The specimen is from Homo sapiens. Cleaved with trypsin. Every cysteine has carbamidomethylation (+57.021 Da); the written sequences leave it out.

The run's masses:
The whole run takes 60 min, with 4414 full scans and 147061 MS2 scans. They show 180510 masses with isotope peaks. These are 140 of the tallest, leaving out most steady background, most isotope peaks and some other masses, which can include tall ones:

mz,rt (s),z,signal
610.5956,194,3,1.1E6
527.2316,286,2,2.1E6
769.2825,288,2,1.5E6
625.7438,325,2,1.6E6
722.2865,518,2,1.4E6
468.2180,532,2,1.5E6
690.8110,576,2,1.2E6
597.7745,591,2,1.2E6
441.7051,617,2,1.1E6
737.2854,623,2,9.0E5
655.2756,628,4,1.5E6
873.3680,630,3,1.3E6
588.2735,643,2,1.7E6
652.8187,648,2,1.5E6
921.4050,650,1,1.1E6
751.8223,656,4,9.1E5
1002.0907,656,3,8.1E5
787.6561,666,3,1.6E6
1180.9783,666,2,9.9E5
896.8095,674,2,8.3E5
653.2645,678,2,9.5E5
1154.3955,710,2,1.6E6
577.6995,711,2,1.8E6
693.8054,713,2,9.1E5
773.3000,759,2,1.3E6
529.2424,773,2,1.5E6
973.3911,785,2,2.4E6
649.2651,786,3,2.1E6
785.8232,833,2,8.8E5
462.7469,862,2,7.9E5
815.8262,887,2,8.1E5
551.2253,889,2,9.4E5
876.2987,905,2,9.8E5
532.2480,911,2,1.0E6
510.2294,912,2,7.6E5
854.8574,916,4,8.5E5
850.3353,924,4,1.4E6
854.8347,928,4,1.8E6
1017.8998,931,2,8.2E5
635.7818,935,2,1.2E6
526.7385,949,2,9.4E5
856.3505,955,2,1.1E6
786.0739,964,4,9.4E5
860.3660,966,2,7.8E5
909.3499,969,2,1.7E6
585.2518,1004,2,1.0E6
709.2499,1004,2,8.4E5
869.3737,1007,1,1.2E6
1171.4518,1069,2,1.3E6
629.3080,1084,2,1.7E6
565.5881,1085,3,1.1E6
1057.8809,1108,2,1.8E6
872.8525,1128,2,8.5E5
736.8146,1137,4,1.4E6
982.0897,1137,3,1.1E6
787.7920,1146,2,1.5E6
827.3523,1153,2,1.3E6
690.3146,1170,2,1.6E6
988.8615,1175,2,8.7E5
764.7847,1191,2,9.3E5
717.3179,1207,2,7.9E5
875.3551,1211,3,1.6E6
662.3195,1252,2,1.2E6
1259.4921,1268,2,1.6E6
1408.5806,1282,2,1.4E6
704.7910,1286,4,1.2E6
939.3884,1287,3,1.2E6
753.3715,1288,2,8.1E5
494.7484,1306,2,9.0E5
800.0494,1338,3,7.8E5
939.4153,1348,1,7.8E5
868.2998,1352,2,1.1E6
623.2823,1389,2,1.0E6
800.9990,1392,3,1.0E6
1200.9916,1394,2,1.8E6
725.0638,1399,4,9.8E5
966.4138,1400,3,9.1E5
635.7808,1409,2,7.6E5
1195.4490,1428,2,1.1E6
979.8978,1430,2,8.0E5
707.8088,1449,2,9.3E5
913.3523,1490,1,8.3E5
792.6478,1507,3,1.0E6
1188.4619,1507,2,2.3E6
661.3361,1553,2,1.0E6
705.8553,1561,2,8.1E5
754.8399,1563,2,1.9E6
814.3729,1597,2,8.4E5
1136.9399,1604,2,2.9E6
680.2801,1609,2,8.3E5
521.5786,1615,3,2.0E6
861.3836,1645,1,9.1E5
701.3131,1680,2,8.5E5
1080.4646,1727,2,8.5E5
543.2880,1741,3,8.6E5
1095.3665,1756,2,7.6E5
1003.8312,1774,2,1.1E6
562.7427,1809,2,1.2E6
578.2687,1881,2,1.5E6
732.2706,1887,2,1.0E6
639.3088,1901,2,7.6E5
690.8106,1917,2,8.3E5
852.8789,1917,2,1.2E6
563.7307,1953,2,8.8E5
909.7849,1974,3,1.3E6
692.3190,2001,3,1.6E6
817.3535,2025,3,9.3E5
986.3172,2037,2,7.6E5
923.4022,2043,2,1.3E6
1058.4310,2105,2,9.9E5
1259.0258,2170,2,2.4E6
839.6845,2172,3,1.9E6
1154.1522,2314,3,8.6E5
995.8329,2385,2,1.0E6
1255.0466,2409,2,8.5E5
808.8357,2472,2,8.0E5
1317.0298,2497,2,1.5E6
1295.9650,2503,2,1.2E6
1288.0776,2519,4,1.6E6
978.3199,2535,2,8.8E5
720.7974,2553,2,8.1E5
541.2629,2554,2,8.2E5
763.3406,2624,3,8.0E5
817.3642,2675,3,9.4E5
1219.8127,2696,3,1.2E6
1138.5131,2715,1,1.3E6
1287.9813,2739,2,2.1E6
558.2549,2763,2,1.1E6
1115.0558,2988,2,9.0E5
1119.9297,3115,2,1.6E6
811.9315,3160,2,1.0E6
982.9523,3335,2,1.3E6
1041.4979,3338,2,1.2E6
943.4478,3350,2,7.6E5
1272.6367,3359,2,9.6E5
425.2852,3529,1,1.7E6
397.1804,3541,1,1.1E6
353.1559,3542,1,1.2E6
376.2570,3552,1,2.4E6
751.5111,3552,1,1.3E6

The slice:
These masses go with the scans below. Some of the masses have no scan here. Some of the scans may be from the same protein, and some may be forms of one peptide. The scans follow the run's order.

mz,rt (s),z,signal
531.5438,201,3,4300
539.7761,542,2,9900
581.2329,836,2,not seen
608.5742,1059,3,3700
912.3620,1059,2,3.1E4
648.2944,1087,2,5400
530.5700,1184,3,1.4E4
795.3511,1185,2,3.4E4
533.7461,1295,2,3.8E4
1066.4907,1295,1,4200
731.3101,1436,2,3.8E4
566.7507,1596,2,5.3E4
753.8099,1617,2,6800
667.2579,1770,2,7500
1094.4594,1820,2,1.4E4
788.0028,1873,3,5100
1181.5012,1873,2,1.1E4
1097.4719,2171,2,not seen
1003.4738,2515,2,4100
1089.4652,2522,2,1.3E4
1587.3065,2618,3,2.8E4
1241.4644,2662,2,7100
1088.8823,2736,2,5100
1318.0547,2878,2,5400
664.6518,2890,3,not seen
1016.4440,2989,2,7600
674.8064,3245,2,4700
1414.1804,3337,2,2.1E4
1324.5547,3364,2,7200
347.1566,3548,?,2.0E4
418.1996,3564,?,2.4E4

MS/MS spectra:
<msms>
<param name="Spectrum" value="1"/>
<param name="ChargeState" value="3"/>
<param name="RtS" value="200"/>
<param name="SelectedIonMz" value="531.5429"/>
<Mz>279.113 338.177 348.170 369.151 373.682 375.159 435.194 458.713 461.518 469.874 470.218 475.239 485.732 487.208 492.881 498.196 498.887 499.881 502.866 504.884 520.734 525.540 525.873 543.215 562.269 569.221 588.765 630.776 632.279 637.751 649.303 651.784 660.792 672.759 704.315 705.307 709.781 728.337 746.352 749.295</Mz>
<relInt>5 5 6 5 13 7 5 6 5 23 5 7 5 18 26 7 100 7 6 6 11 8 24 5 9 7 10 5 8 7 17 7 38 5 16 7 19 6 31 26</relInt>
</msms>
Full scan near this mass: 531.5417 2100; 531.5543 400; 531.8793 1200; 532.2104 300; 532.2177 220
Sequence: SSGSHSHS[Phospho]PSSHYR
Assignment confidence: 0.80
Other candidates: SSGSHS[Phospho]HSPSSHYR 0.20
These differ only in where the modification sits.
Source protein: Protein MTSS 1 (MTSS1, O43312)
Marked peaks (top candidate):
ion	m/z
y2	338.177
y3	475.239
y4	562.269
y5	649.303
y6	746.352
y6²⁺	373.682
y9²⁺	569.221
y10²⁺	637.751
y12²⁺	709.781
b6	543.215
y5-NH3	632.279
y6-H2O	728.337
y10-H3PO4²⁺	588.765
y11-NH3²⁺	672.759
y12-H3PO4²⁺	660.792
y13-H3PO4²⁺	704.315
b8-H3PO4	749.295
precursor-H3PO4³⁺	498.887
precursor-H2O³⁺	525.540
precursor-NH3³⁺	525.873
SGSH internal	369.151

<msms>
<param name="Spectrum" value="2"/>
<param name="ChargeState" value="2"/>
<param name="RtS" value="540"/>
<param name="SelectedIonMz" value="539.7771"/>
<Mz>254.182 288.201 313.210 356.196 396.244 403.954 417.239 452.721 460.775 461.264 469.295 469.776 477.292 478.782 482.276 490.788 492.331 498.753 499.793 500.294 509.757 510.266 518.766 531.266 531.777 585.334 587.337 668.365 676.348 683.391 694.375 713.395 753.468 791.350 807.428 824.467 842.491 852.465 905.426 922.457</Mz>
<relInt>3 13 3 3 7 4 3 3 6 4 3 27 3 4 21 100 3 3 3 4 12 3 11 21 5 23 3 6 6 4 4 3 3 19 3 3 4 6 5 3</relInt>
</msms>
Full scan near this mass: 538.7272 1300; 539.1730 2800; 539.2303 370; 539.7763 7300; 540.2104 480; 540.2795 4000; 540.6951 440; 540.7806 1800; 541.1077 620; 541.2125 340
Sequence: RRT[Phospho]PAEIR
Assignment confidence: 0.99
Source protein: DnaJ homolog subfamily C member 11 (DNAJC11, Q9NVH1)
Marked peaks:
ion	m/z
y2	288.201
y3	417.239
y5	585.334
y7	922.457
b2	313.210
b6	791.350
b7²⁺	452.721
y6-H3PO4	668.365
y7-H3PO4	824.467
y7-NH3	905.426
b3-H3PO4	396.244
precursor-H3PO4²⁺	490.788
precursor-NH3²⁺	531.266

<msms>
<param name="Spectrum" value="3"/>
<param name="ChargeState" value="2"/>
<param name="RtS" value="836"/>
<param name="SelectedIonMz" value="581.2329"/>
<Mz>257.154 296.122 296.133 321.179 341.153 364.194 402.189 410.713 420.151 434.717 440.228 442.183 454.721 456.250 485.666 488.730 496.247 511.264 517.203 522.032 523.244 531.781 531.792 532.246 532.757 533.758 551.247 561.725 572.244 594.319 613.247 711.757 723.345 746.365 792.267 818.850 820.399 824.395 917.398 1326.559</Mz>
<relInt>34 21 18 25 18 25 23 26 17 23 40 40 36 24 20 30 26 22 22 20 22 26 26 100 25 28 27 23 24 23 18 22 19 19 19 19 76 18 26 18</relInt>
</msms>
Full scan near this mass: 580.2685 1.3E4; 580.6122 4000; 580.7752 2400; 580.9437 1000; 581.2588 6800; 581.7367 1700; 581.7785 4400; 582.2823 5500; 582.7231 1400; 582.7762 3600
Sequence: SSS[Phospho]PDLSSSSK
Assignment confidence: 0.60
Other candidates: SS[Phospho]SPDLSSSSK 0.25; S[Phospho]SSPDLSSSSK 0.15
These differ only in where the modification sits.
Source protein: Protein furry homolog (FRY, Q5TBA9)
Marked peaks (top candidate):
ion	m/z
y3	321.179
y7	723.345
y8	820.399
y8²⁺	410.713
y8-NH3²⁺	402.189
y10-H3PO4²⁺	488.730
b10-H3PO4	917.398
precursor-H3PO4²⁺	532.246

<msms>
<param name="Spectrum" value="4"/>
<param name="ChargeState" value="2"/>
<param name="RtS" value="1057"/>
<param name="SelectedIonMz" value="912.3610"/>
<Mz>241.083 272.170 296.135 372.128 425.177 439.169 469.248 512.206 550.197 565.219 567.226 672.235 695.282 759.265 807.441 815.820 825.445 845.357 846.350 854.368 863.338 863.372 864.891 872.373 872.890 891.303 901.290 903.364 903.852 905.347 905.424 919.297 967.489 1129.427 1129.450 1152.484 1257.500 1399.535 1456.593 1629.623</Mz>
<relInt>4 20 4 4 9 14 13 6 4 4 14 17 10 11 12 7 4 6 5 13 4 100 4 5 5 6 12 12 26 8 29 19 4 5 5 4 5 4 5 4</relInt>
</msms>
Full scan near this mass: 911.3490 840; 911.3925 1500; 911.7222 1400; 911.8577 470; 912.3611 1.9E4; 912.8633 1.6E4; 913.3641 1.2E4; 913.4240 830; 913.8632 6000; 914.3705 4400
Sequence: GHTESCSCPLQQS[Phospho]PR
Assignment confidence: 0.99
Source protein: cGMP-specific 3',5'-cyclic phosphodiesterase (PDE5A, O76074)
Marked peaks:
ion	m/z
y2	272.170
y3	439.169
y4	567.226
y5	695.282
y7	905.424
y9	1152.484
y11	1399.535
y13	1629.623
b3	296.135
b4	425.177
b5	512.206
b6	672.235
b7	759.265
b8	919.297
b10	1129.450
b10²⁺	565.219
b11	1257.500
y4-H3PO4	469.248
y4-NH3	550.197
y7-H3PO4	807.441
y8-H3PO4	967.489
b8-H2O	901.290
a8	891.303
precursor-H3PO4²⁺	863.372
precursor-H2O²⁺	903.364
precursor-NH3²⁺	903.852

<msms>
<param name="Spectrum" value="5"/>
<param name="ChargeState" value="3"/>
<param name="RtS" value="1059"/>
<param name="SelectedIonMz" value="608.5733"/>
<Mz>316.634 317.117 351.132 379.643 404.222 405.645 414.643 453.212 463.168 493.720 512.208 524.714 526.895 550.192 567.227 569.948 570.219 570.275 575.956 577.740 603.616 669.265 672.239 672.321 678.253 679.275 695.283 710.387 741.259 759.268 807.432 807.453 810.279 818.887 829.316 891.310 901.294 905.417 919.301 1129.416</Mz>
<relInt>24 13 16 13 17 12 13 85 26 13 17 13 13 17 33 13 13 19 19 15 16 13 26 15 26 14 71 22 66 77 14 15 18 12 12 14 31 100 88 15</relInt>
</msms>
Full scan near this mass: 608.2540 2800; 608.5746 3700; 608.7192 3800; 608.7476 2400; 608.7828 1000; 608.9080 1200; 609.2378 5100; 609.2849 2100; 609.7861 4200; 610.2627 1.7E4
Same neutral mass as scan 4, in a different charge state and at about the same time. Recurring here: scan 4's b5, b6, b7, b8, y4, y5 and y7.
Sequence: GHTESCSCPLQQS[Phospho]PR
Assignment confidence: 0.99
Source protein: cGMP-specific 3',5'-cyclic phosphodiesterase (PDE5A, O76074)
Marked peaks:
ion	m/z
y4	567.227
y5	695.283
y7	905.417
y7²⁺	453.212
b5	512.208
b6	672.239
b7	759.268
b8	919.301
y4-NH3	550.192
y5-NH3	678.253
y6-H3PO4	710.387
y7-H3PO4	807.453
y7-H3PO4²⁺	404.222
y8-NH3²⁺	524.714
b7-H2O	741.259
b8-H2O	901.294
a8	891.310

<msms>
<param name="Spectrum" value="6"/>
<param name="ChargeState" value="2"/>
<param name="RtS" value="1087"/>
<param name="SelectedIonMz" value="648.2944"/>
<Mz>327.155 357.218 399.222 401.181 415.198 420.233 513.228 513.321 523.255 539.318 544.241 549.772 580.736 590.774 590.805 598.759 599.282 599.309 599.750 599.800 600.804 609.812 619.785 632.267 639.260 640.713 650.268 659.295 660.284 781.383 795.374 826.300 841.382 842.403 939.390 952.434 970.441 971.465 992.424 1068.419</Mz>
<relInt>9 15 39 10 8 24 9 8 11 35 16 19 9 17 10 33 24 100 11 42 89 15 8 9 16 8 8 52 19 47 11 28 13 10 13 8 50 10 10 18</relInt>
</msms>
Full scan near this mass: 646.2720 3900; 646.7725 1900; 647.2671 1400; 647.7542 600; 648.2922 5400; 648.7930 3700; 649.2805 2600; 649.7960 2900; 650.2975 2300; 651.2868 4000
Sequence: VKELS[Phospho]PEEER
Assignment confidence: 0.99
Source protein: Glycogenin-2 (GYG2, O15488)
Marked peaks:
ion	m/z
y5	659.295
y6	826.300
y7	939.390
y8	1068.419
y9²⁺	598.759
b3	357.218
b8	992.424
y3-H2O	415.198
y4-H2O	544.241
y8-H3PO4	970.441
y9-H3PO4²⁺	549.772
b5-H3PO4	539.318
precursor-H3PO4²⁺	599.309

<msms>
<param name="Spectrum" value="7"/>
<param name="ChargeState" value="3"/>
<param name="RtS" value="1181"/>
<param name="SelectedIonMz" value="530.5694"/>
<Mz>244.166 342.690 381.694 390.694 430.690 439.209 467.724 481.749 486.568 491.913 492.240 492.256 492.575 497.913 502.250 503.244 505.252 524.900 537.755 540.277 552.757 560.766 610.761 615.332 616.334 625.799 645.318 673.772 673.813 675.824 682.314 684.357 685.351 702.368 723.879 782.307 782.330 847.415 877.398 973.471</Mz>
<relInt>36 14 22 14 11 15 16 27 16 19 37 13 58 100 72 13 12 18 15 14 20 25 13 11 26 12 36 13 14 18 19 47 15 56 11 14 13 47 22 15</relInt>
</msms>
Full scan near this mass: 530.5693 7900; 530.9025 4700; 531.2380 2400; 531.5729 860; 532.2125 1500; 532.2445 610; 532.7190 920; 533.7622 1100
Sequence: KKDEGSYS[Phospho]LEEPK
Assignment confidence: 0.70
Other candidates: KKDEGS[Phospho]YSLEEPK 0.25
These differ only in where the modification sits.
Source protein: Syndecan-1 (SDC1, P18827)
Marked peaks (top candidate):
ion	m/z
y2	244.166
y4	502.250
y5	615.332
y6	782.330
b6	645.318
b11²⁺	673.772
y6-H3PO4	684.357
y7-H3PO4	847.415
y8-H3PO4²⁺	467.724
y10-H3PO4²⁺	560.766
y12-H3PO4²⁺	682.314
b5-H2O	540.277
b8-H3PO4	877.398
b8-H3PO4²⁺	439.209
precursor-H3PO4³⁺	497.913
precursor-NH3³⁺	524.900

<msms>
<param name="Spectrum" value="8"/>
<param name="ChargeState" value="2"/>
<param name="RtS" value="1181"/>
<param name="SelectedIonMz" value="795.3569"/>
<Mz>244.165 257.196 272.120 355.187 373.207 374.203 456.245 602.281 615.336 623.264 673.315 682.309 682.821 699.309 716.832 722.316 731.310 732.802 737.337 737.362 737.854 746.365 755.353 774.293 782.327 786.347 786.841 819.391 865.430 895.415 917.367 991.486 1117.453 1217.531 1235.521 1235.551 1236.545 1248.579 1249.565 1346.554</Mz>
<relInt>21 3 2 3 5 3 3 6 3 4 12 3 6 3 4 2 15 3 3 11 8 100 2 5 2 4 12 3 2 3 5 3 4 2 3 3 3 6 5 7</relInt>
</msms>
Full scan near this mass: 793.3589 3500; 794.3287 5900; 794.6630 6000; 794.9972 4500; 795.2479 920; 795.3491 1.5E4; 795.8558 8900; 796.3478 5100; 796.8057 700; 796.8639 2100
Sequence: KKDEGS[Phospho]YSLEEPK
Assignment confidence: 0.70
Other candidates: KKDEGSYS[Phospho]LEEPK 0.25
These differ only in where the modification sits.
Source protein: Syndecan-1 (SDC1, P18827)
Marked peaks (top candidate):
ion	m/z
y2	244.165
y3	373.207
y5	615.336
y7	865.430
y12²⁺	731.310
b2	257.196
b11	1346.554
b12²⁺	722.316
y9-H3PO4	991.486
y11-H3PO4	1235.551
b11-H3PO4	1248.579
b12-H3PO4²⁺	673.315
precursor-H3PO4²⁺	746.365
precursor-H2O²⁺	786.347
precursor-NH3²⁺	786.841
y11-H3PO4+i	1236.545

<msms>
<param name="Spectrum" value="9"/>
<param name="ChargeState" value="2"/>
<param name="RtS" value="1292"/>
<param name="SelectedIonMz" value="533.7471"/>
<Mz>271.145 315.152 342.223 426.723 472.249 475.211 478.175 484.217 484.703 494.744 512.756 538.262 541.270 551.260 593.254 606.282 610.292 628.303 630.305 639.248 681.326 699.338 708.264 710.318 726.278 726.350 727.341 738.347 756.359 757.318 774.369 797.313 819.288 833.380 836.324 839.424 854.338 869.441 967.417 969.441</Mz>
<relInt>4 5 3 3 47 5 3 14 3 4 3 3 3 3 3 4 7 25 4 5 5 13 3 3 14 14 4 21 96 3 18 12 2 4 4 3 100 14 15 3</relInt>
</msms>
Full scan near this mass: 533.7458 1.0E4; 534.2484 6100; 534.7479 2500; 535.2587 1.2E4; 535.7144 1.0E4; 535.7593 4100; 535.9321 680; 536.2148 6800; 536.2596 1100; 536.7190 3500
Sequence: VLGASS[Phospho]PEAR
Assignment confidence: 0.99
Source protein: PHD finger protein 11 (PHF11, Q9UIL8)
Marked peaks:
ion	m/z
y4	472.249
y5	639.248
y6	726.278
y7	797.313
y8	854.338
y9	967.417
y9²⁺	484.217
y5-H3PO4	541.270
y6-H3PO4	628.303
y6-H2O	708.264
y7-H3PO4	699.338
y8-H3PO4	756.359
y8-H2O	836.324
y9-H3PO4	869.441
y9-H2O²⁺	475.211

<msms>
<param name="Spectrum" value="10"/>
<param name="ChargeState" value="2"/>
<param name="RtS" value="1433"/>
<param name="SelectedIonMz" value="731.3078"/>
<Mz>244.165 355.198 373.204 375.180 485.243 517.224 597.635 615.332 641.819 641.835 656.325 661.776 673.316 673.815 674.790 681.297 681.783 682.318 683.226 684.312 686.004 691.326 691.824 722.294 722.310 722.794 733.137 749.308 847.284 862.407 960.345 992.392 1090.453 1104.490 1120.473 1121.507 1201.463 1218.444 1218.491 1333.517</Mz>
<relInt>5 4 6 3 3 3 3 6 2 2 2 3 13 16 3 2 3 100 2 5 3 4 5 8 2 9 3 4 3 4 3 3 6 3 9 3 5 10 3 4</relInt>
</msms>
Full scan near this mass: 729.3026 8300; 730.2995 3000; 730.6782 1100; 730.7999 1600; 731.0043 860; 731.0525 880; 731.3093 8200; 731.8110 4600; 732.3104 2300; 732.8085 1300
Sequence: KDEGSYS[Phospho]LEEPK
Assignment confidence: 0.90
Other candidates: KDEGS[Phospho]YSLEEPK 0.05
These differ only in where the modification sits.
Source protein: Syndecan-1 (SDC1, P18827)
Marked peaks (top candidate):
ion	m/z
y2	244.165
y3	373.204
y5	615.332
y10	1218.491
y11	1333.517
b5	517.224
b7	847.284
b10	1218.444
y3-H2O	355.198
y10-NH3	1201.463
b7-H3PO4	749.308
b10-H3PO4	1120.473
precursor-H3PO4²⁺	682.318
precursor-H2O²⁺	722.310
precursor-NH3²⁺	722.794

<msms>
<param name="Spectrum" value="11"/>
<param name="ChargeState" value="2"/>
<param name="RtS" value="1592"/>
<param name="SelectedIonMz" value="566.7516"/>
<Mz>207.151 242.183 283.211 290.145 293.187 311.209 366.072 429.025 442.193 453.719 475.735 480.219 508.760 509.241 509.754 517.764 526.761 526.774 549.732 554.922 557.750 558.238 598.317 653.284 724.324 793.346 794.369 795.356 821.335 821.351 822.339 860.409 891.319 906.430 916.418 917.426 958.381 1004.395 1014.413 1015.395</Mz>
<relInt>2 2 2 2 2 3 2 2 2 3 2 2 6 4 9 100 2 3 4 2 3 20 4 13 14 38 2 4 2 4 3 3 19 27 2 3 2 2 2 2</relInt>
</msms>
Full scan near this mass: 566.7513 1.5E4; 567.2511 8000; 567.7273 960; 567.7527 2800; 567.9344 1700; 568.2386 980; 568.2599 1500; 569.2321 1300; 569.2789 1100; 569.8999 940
Sequence: KIS[Phospho]ASEFDR
Assignment confidence: 0.99
Source protein: cGMP-specific 3',5'-cyclic phosphodiesterase (PDE5A, O76074)
Marked peaks:
ion	m/z
y2	290.145
y5	653.284
y6	724.324
y7	891.319
y8	1004.395
b2	242.183
b4	480.219
b8	958.381
y7-H3PO4	793.346
y8-H3PO4	906.430
y8-H3PO4²⁺	453.719
b3-H3PO4	311.209
b6-H3PO4	598.317
b8-H3PO4	860.409
precursor-H3PO4²⁺	517.764
precursor-H2O²⁺	557.750
precursor-NH3²⁺	558.238

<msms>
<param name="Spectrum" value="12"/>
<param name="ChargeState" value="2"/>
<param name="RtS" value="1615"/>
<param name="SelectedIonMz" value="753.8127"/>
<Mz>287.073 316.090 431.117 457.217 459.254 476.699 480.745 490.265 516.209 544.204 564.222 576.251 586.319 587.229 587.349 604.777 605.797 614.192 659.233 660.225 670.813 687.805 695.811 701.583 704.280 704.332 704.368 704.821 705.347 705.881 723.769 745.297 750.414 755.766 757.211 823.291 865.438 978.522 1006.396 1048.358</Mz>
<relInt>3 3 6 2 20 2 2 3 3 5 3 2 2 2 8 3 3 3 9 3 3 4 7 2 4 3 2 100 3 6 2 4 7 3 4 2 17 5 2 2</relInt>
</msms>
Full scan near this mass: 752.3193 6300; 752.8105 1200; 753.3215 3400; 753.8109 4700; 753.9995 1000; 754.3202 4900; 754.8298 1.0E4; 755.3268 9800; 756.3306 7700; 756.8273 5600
Sequence: S[Phospho]MDDIDYKPTNK
Assignment confidence: 0.90
Source protein: DENN domain-containing protein 1B (DENND1B, Q6P3S1)
Marked peaks:
ion	m/z
y4	459.254
y5	587.349
y6	750.414
y7	865.438
y8	978.522
b6	757.211
b8	1048.358
b4-H3PO4	431.117
b5-H3PO4	544.204
b6-H3PO4	659.233
precursor-H3PO4²⁺	704.821
precursor-NH3²⁺	745.297
YKPT internal	490.265

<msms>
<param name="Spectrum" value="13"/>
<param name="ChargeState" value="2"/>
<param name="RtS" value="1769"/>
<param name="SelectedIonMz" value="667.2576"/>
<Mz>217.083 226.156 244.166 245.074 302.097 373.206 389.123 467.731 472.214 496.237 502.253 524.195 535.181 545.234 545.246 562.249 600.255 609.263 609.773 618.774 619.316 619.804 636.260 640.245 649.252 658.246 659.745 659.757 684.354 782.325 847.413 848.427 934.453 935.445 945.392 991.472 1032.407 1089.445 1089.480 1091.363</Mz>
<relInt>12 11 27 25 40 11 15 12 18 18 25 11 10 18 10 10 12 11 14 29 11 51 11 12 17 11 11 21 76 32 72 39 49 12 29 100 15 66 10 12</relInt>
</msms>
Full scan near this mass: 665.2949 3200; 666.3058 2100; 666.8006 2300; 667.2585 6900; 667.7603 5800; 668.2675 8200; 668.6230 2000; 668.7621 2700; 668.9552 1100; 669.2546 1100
Compared with scan 10, this peptide measures about 128.10 Da lighter. The peaks in common include scan 10's y2 and y3. Moved by the same mass: that scan's b5 to 389.123 (b4 here).
Sequence: DEGSYS[Phospho]LEEPK
Assignment confidence: 0.99
Source protein: Syndecan-1 (SDC1, P18827)
Marked peaks:
ion	m/z
y2	244.166
y3	373.206
y4	502.253
y6	782.325
y7	945.392
y9	1089.445
y9²⁺	545.234
b2	245.074
b3	302.097
b4	389.123
y2-H2O	226.156
y6-H3PO4	684.354
y7-H3PO4	847.413
y8-H3PO4	934.453
y8-H3PO4²⁺	467.731
y9-H3PO4	991.472
y9-H3PO4²⁺	496.237
a2	217.083
precursor-H2O²⁺	658.246

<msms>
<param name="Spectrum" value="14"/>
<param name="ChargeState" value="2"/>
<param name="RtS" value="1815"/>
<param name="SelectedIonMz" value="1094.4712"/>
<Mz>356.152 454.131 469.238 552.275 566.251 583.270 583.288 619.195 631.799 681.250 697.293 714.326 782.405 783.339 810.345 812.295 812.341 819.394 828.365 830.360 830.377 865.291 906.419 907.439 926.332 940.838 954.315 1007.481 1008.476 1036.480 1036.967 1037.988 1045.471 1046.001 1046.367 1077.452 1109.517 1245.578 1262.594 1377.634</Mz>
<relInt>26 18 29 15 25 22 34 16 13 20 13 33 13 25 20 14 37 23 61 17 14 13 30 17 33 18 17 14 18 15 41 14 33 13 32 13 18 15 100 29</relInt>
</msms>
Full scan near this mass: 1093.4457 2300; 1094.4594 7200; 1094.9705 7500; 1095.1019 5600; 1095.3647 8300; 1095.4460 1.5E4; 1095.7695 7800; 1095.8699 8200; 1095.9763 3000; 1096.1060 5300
Sequence: S[Phospho]TGQLNMNPGTTSGNTATAER
Assignment confidence: 0.55
Other candidates: ST[Phospho]GQLNMNPGTTSGNTATAER 0.35
These differ only in where the modification sits.
Source protein: Protein furry homolog (FRY, Q5TBA9)
Marked peaks (top candidate):
ion	m/z
y8	819.394
y9	906.419
y10	1007.481
y12²⁺	583.270
y13	1262.594
y13²⁺	631.799
b4	454.131
b6	681.250
b7	812.295
b8	926.332
y13-NH3	1245.578
b4-H3PO4	356.152
b5-H3PO4	469.238
b6-H3PO4	583.288
b7-H3PO4	714.326
b8-H3PO4	828.365
precursor-H3PO4²⁺	1045.471

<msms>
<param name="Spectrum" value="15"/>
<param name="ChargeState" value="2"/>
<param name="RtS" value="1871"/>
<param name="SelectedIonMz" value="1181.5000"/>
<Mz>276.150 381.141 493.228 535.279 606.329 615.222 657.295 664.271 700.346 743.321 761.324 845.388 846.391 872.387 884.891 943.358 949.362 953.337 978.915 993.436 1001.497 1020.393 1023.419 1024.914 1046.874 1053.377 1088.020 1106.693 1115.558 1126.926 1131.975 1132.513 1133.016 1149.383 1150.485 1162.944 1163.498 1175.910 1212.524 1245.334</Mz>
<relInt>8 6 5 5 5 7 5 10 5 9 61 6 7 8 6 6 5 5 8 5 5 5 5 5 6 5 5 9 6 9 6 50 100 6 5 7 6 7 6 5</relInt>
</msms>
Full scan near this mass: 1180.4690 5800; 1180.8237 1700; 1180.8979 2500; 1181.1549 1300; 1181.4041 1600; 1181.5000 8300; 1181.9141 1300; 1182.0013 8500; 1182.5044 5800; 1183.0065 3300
Sequence: AT[Phospho]FAGGSRDGVITCQPGDSEEK
Assignment confidence: 0.45
Other candidates: ATFAGGS[Phospho]RDGVITCQPGDSEEK 0.40
These differ only in where the modification sits.
Source protein: Protein furry homolog (FRY, Q5TBA9)
Marked peaks (top candidate):
ion	m/z
y2	276.150
y6	664.271
y7	761.324
y10	1150.485
b9	943.358
b12	1212.524
b13²⁺	657.295
y7-H2O	743.321
b9-H3PO4	845.388
precursor-H3PO4²⁺	1132.513
PGDSEE internal	615.222
precursor-H3PO4²⁺+i	1133.016

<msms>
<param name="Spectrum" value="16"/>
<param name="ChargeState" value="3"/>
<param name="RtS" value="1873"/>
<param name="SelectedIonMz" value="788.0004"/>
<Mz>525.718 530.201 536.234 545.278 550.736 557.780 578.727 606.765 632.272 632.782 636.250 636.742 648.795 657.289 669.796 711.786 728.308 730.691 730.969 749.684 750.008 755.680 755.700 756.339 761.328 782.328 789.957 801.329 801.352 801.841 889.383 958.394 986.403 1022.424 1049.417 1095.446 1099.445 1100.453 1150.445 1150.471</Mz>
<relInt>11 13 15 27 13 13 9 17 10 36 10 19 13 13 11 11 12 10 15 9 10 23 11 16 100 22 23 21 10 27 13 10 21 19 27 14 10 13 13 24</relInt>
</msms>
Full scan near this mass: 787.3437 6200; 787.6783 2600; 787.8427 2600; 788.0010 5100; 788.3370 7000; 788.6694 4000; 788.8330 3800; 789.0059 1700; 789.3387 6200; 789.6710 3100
Sequence: ATFAGGS[Phospho]RDGVITCQPGDSEEK
Assignment confidence: 0.85
Source protein: Protein furry homolog (FRY, Q5TBA9)
Marked peaks:
ion	m/z
y7	761.328
y8	889.383
y9	1049.417
y10	1150.471
y11²⁺	632.272
y18²⁺	986.403
y20²⁺	1095.446
b11	1099.445
b12²⁺	606.765
b13²⁺	657.289
b15²⁺	801.352
b12-H3PO4²⁺	557.780
b13-NH3²⁺	648.795
b14-H2O²⁺	728.308
precursor-NH3³⁺	782.328
b11+i	1100.453

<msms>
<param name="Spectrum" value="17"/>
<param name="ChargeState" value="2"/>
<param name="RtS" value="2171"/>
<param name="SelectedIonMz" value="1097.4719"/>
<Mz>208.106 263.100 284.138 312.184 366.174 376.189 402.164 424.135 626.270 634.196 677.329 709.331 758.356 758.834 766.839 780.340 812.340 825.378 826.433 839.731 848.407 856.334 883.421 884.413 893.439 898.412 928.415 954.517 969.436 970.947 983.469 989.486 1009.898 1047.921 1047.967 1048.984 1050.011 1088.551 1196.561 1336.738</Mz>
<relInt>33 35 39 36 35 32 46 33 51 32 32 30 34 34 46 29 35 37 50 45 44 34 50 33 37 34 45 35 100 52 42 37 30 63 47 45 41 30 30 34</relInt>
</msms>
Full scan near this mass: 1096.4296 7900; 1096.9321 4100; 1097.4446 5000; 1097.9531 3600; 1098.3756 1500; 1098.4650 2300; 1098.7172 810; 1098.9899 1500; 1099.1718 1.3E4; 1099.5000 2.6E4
Sequence: AST[Phospho]PEIM[Oxidation]ATTPDGTVSYDNK
Assignment confidence: 0.45
Other candidates: ASTPEIM[Oxidation]AT[Phospho]TPDGTVSYDNK 0.25; ASTPEIM[Oxidation]ATT[Phospho]PDGTVSYDNK 0.10; AS[Phospho]TPEIM[Oxidation]ATTPDGTVSYDNK 0.10
These differ only in where the modification sits.
Source protein: Protein furry homolog (FRY, Q5TBA9)
Marked peaks (top candidate):
ion	m/z
y3	376.189
y5	626.270
y8	883.421
y11	1196.561
y18-H3PO4²⁺	969.436

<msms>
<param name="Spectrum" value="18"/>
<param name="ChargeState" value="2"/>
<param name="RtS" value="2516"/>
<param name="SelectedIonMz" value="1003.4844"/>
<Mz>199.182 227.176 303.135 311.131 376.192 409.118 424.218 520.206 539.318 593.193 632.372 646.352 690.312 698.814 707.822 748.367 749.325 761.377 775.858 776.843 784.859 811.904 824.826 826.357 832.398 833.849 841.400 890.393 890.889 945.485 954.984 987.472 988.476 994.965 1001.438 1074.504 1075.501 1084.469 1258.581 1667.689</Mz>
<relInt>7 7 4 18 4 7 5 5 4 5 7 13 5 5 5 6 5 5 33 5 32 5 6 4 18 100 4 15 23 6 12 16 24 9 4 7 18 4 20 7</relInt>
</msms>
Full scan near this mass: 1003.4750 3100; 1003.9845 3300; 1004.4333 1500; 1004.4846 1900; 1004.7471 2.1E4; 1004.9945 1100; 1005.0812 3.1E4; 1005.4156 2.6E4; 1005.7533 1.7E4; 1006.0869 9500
Sequence: LLLPGSS[Phospho]PSSPEDEVKDR
Assignment confidence: 0.80
Other candidates: LLLPGS[Phospho]SPSSPEDEVKDR 0.10
These differ only in where the modification sits.
Source protein: Protein furry homolog (FRY, Q5TBA9)
Marked peaks (top candidate):
ion	m/z
y5	646.352
y6	761.377
y8	987.472
y9	1074.504
y11	1258.581
y15²⁺	833.849
y16²⁺	890.393
b2	227.176
b7	748.367
y13-H3PO4²⁺	707.822
y15-H3PO4²⁺	784.859
y16-H3PO4²⁺	841.400
a2	199.182
precursor-NH3²⁺	994.965
PGSS[Phospho]PS internal	593.193
y16²⁺+i	890.889

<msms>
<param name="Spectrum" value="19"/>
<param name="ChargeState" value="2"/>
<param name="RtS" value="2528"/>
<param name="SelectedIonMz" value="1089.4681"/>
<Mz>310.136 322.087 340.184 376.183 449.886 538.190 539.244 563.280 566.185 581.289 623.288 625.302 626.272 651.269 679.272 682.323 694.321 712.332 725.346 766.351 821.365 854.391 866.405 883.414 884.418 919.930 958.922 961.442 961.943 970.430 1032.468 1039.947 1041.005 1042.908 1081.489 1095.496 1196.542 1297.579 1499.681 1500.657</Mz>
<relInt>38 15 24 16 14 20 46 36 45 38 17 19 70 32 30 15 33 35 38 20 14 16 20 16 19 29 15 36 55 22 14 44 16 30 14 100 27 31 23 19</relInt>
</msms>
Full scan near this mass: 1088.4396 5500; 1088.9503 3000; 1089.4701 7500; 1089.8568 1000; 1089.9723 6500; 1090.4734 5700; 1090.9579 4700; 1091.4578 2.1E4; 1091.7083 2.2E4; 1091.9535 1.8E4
Sequence: AST[Phospho]PEIMATTPDGTVSYDNK
Assignment confidence: 0.90
Other candidates: AS[Phospho]TPEIMATTPDGTVSYDNK 0.10
These differ only in where the modification sits.
Source protein: Protein furry homolog (FRY, Q5TBA9)
Marked peaks (top candidate):
ion	m/z
y3	376.183
y4	539.244
y5	626.272
y6	725.346
y8	883.414
y10	1095.496
y11	1196.542
y12	1297.579
y14	1499.681
y17²⁺	919.930
b5	566.185
b6	679.272
y18-H3PO4²⁺	961.442
b6-H3PO4	581.289
b7-H3PO4	712.332
b9-H3PO4	884.418
a5	538.190
PEI internal	340.184
y18-H3PO4²⁺+i	961.943

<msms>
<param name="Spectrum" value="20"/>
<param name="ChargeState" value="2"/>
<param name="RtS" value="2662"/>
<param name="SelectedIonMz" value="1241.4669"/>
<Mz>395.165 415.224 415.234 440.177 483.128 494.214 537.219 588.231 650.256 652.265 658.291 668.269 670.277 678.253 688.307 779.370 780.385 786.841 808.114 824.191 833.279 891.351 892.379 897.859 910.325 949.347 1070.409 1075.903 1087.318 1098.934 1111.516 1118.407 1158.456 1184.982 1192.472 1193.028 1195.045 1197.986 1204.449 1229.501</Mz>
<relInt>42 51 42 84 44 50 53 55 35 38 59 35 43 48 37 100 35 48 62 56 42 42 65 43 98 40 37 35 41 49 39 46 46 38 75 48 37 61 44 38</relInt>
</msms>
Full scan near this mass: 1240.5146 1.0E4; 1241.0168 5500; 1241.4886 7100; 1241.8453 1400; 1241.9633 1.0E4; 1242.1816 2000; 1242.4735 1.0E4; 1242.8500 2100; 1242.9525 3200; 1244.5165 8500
Sequence: GSDYSWSYQT[Phospho]PPSS[Phospho]PSTTMSR
Assignment confidence: 0.35
Other candidates: GSDYS[Phospho]WSYQT[Phospho]PPSSPSTTMSR 0.05; GSDYSWSYQT[Phospho]PPS[Phospho]SPSTTMSR 0.05; GSDYSWS[Phospho]YQT[Phospho]PPSSPSTTMSR 0.05
These differ only in where the modification sits.
Source protein: Protein MTSS 1 (MTSS1, O43312), if the peptide is right
Marked peaks (top candidate):
ion	m/z
y7	779.370
y20-NH3²⁺	1204.449
b6-H2O	678.253
precursor-H3PO4²⁺	1192.472

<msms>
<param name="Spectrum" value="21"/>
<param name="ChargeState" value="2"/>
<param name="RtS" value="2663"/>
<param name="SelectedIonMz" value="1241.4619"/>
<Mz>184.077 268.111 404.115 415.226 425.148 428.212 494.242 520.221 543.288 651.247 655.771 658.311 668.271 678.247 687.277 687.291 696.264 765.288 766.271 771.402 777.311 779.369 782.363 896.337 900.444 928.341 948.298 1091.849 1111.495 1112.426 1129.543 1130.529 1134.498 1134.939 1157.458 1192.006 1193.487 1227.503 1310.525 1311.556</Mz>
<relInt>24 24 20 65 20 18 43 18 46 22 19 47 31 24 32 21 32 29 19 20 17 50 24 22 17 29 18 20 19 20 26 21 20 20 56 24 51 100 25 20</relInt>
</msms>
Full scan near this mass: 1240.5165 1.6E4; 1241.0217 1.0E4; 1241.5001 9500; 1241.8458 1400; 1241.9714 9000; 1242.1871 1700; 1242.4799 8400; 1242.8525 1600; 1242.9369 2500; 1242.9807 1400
Sequence: GSDYSWSYQT[Phospho]PPSS[Phospho]PSTTMSR
Assignment confidence: 0.75
Other candidates: GSDYSWSYQT[Phospho]PPS[Phospho]SPSTTMSR 0.10
These differ only in where the modification sits.
Source protein: Protein MTSS 1 (MTSS1, O43312)
Marked peaks (top candidate):
ion	m/z
y4	494.242
y7	779.369
y11	1227.503
b6	696.264
y10-H2O	1112.426
y11-H3PO4	1129.543
y12-H3PO4	1310.525
y12-H3PO4²⁺	655.771
b6-H2O	678.247
b7-H2O	765.288
b8-H2O	928.341
b10-H3PO4	1157.458
a6	668.271

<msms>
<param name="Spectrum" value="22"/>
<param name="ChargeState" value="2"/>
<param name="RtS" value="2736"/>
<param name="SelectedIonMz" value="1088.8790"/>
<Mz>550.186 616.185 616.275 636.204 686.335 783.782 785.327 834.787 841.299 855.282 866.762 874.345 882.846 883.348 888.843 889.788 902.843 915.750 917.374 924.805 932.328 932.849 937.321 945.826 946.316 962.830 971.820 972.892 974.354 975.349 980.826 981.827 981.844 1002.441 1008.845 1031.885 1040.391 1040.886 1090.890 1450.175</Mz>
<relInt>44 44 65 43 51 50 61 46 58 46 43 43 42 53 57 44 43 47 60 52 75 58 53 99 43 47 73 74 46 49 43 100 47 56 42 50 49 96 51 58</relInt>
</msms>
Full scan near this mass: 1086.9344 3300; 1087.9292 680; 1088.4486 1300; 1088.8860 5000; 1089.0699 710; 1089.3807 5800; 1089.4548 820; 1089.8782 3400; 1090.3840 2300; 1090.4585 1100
Sequence: unknown

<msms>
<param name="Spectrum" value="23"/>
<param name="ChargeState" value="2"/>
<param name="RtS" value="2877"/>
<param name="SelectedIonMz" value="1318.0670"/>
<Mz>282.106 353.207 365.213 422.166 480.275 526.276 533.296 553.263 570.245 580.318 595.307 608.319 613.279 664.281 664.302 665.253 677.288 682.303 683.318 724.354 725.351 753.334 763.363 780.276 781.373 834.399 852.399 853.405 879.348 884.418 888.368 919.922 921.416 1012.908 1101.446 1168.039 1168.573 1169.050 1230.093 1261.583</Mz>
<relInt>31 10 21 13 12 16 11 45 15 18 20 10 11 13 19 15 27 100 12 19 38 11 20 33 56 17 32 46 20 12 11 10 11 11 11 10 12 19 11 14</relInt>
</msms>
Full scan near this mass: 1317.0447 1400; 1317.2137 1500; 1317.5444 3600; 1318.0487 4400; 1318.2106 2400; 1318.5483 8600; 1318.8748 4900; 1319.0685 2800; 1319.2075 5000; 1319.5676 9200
Sequence: DSPAS[Phospho]LEVASSQSSENLEEDAVYK
Assignment confidence: 0.55
Other candidates: DS[Phospho]PASLEVASSQSSENLEEDAVYK 0.35
These differ only in where the modification sits.
Source protein: Caspase-4 (CASP4, P49662)
Marked peaks (top candidate):
ion	m/z
y4	480.275
y5	595.307
y6	724.354
y7	853.405
b7	780.276
b8	879.348
y12-H2O²⁺	683.318
y17-NH3²⁺	919.922
y22-H3PO4²⁺	1168.039
b3-H2O	282.106
b6-H3PO4	553.263
b7-H3PO4	682.303
b8-H3PO4	781.373
b9-H3PO4	852.399
PAS[Phospho]LEV internal	677.288

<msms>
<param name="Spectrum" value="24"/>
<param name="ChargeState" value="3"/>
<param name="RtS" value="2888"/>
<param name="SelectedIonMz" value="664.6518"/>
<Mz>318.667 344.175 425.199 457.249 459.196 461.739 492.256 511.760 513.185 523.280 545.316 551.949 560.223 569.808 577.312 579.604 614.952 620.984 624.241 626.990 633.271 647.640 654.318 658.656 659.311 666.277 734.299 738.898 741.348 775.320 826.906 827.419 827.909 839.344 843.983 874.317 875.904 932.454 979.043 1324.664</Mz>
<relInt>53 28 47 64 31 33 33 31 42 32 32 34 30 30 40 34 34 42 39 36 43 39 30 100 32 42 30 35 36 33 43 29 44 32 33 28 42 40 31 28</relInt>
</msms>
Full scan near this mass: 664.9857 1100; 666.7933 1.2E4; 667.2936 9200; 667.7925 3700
Sequence: LDIVDMLLVT[Phospho]AMGPPGGGR
Assignment confidence: 0.60
Other candidates: IKNGHTGLS[Phospho]NGNGIHHGAK 0.10
Another sequence also explains some of the peaks.
Source protein: Dynein axonemal heavy chain 3 (DNAH3, Q8TD57), if the peptide is right
Marked peaks (top candidate):
ion	m/z
precursor-H2O³⁺	658.656

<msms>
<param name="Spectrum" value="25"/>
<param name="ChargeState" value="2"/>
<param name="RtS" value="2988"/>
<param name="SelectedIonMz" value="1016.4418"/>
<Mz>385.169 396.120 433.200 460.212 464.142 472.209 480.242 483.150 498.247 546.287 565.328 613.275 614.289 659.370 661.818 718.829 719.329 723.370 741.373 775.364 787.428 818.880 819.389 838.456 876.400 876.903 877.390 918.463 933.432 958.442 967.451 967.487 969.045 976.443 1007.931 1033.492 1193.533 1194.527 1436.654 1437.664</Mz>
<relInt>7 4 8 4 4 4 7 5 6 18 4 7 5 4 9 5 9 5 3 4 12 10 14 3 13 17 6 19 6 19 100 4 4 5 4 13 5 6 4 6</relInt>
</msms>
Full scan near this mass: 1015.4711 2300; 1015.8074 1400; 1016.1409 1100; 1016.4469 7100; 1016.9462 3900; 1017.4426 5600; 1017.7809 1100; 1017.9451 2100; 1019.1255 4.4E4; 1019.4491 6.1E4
Sequence: S[Phospho]LDSLDKCDMQILEER
Assignment confidence: 0.98
Source protein: Protein furry homolog (FRY, Q5TBA9)
Marked peaks:
ion	m/z
y3	433.200
y4	546.287
y5	659.370
y6	787.428
y7	918.463
y8	1033.492
y9	1193.533
y11	1436.654
y11²⁺	718.829
y12²⁺	775.364
y13²⁺	818.880
y14²⁺	876.400
b3	396.120
b4	483.150
b4-H3PO4	385.169
b5-H3PO4	498.247
b6-H3PO4	613.275
b7-H3PO4	741.373
precursor-H3PO4²⁺	967.451
precursor-NH3²⁺	1007.931
y13²⁺+i	819.389
y14²⁺+i	876.903
y9+i	1194.527
y11+i	1437.664

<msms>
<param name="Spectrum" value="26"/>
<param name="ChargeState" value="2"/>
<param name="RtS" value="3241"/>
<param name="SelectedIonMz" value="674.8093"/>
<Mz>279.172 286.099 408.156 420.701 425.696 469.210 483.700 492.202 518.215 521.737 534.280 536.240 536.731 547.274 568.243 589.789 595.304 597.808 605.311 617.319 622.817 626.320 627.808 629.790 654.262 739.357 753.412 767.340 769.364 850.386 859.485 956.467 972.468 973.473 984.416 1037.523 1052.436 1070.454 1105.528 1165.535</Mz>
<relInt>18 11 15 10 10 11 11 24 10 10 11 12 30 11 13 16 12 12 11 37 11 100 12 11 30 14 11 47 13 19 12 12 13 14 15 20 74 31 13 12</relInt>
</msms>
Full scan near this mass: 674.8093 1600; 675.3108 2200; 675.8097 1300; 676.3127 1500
Sequence: RVS[Phospho]SSGLTDSLF
Assignment confidence: 0.20
Other candidates: RVSS[Phospho]SGLTDSLF 0.20; RVSSS[Phospho]GLTDSLF 0.15
These differ only in where the modification sits.
Source protein: DENN domain-containing protein 1B (DENND1B, Q6P3S1), if the peptide is right
Marked peaks (top candidate):
ion	m/z
y2	279.172
b6	654.262
b7	767.340
b10	1070.454
b4-H2O	492.202
b8-H2O	850.386
b8-H2O²⁺	425.696
b9-NH3²⁺	483.700
b10-H3PO4	972.468
b10-H2O	1052.436
b11-H2O	1165.535
b10-H3PO4+i	973.473

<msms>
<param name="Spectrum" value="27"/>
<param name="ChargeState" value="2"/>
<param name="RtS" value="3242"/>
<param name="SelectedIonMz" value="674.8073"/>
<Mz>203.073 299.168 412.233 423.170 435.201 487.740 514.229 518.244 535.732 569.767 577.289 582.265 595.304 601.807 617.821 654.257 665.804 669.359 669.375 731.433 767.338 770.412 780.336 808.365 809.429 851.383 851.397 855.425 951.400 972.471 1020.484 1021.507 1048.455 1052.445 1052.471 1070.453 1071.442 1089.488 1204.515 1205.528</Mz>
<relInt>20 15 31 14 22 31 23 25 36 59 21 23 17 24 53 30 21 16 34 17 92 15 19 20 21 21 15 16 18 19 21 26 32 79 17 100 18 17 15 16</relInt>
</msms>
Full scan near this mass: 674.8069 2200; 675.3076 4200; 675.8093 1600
Sequence: RVS[Phospho]SSGLTDSLF
Assignment confidence: 0.50
Other candidates: RVSS[Phospho]SGLTDSLF 0.35; RVSSS[Phospho]GLTDSLF 0.15
These differ only in where the modification sits.
Source protein: DENN domain-containing protein 1B (DENND1B, Q6P3S1)
Marked peaks (top candidate):
ion	m/z
y5	582.265
b3	423.170
b6	654.257
b7	767.338
b10	1070.453
b10²⁺	535.732
b4-H3PO4	412.233
b7-H3PO4	669.375
b8-H3PO4	770.412
b8-NH3	851.383
b10-H3PO4	972.471
b10-H2O	1052.445
precursor-H2O²⁺	665.804

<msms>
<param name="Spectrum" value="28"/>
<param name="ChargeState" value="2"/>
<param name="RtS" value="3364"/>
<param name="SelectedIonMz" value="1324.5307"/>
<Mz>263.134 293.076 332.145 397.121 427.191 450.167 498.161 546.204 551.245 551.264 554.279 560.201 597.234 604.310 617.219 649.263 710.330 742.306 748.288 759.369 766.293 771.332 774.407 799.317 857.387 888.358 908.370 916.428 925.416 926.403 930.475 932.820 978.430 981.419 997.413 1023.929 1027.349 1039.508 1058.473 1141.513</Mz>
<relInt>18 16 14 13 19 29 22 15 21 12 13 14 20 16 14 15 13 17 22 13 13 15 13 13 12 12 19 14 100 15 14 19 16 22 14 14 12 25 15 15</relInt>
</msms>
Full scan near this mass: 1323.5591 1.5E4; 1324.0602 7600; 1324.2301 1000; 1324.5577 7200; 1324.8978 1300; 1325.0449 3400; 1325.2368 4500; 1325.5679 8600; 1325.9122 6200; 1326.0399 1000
Sequence: LMDETTSES[Phospho]DYEEIGSALFDCR
Assignment confidence: 0.25
Other candidates: LMDETTSESDY[Phospho]EEIGSALFDCR 0.15; LMDETTS[Phospho]ESDYEEIGSALFDCR 0.10
These differ only in where the modification sits.
Source protein: PHD finger protein 11 (PHF11, Q9UIL8), if the peptide is right
Marked peaks (top candidate):
ion	m/z
y4	597.234
y5	710.330
y8	925.416

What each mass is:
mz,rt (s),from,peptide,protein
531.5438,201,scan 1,SSGSHSHS[Phospho]PSSHYR (site uncertain),MTSS1
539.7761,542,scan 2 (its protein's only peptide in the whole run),RRT[Phospho]PAEIR,DNAJC11 (rests on one peptide)
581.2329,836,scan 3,SSS[Phospho]PDLSSSSK (site uncertain),FRY
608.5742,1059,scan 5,GHTESCSCPLQQS[Phospho]PR,PDE5A
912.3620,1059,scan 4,GHTESCSCPLQQS[Phospho]PR,PDE5A
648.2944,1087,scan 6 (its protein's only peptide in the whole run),VKELS[Phospho]PEEER,GYG2 (rests on one peptide)
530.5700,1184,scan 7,KKDEGSYS[Phospho]LEEPK (site uncertain),SDC1
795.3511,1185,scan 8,KKDEGS[Phospho]YSLEEPK (site uncertain),SDC1
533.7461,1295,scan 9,VLGASS[Phospho]PEAR,PHF11
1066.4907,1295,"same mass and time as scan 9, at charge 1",VLGASS[Phospho]PEAR,PHF11
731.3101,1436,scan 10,KDEGSYS[Phospho]LEEPK (site uncertain),SDC1
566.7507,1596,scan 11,KIS[Phospho]ASEFDR,PDE5A
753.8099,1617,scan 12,S[Phospho]MDDIDYKPTNK,DENND1B
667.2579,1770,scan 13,DEGSYS[Phospho]LEEPK,SDC1
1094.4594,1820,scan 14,S[Phospho]TGQLNMNPGTTSGNTATAER (site uncertain),FRY
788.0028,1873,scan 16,ATFAGGS[Phospho]RDGVITCQPGDSEEK,FRY
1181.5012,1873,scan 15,AT[Phospho]FAGGSRDGVITCQPGDSEEK (site uncertain),FRY
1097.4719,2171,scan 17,AST[Phospho]PEIM[Oxidation]ATTPDGTVSYDNK (site uncertain),FRY
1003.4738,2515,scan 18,LLLPGSS[Phospho]PSSPEDEVKDR (site uncertain),FRY
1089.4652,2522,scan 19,AST[Phospho]PEIMATTPDGTVSYDNK (site uncertain),FRY
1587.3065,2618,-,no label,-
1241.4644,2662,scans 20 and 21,GSDYSWSYQT[Phospho]PPSS[Phospho]PSTTMSR (site uncertain),MTSS1
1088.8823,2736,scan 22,no label,-
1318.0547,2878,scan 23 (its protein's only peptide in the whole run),DSPAS[Phospho]LEVASSQSSENLEEDAVYK (site uncertain),CASP4 (rests on one peptide)
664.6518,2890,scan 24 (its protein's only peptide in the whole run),LDIVDMLLVT[Phospho]AMGPPGGGR (uncertain),"DNAH3, if the peptide is right (rests on one peptide)"
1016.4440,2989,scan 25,S[Phospho]LDSLDKCDMQILEER,FRY
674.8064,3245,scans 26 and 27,RVS[Phospho]SSGLTDSLF (site uncertain),DENND1B
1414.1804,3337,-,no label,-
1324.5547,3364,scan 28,LMDETTSES[Phospho]DYEEIGSALFDCR (only a guess),"PHF11, if the peptide is right"
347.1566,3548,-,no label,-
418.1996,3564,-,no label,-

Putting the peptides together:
- Scans 1 and 21: 2 peptides of Protein MTSS 1 (MTSS1, O43312). These scans cover residues 249-269 and 287-300 of its 755 residues. Scan 20 may belong here too.
- Scans 3, 14, 15, 16, 17, 18, 19 and 25: 6 peptides of Protein furry homolog (FRY, Q5TBA9). These scans cover residues 938-957, 1374-1391, 1938-1948, 1955-1975, 2487-2502 and 2802-2823 of its 3013 residues.
- Scans 4, 5 and 11: 2 peptides of cGMP-specific 3',5'-cyclic phosphodiesterase (PDE5A, O76074). These scans cover residues 74-88 and 100-108 of its 875 residues.
- Scans 7, 8, 10 and 13: 3 peptides of Syndecan-1 (SDC1, P18827). These scans cover residues 280-292 of its 310 residues.
- Scans 12 and 27: 2 peptides of DENN domain-containing protein 1B (DENND1B, Q6P3S1). These scans cover residues 596-607 and 650-661 of its 775 residues. Scan 26 may belong here too.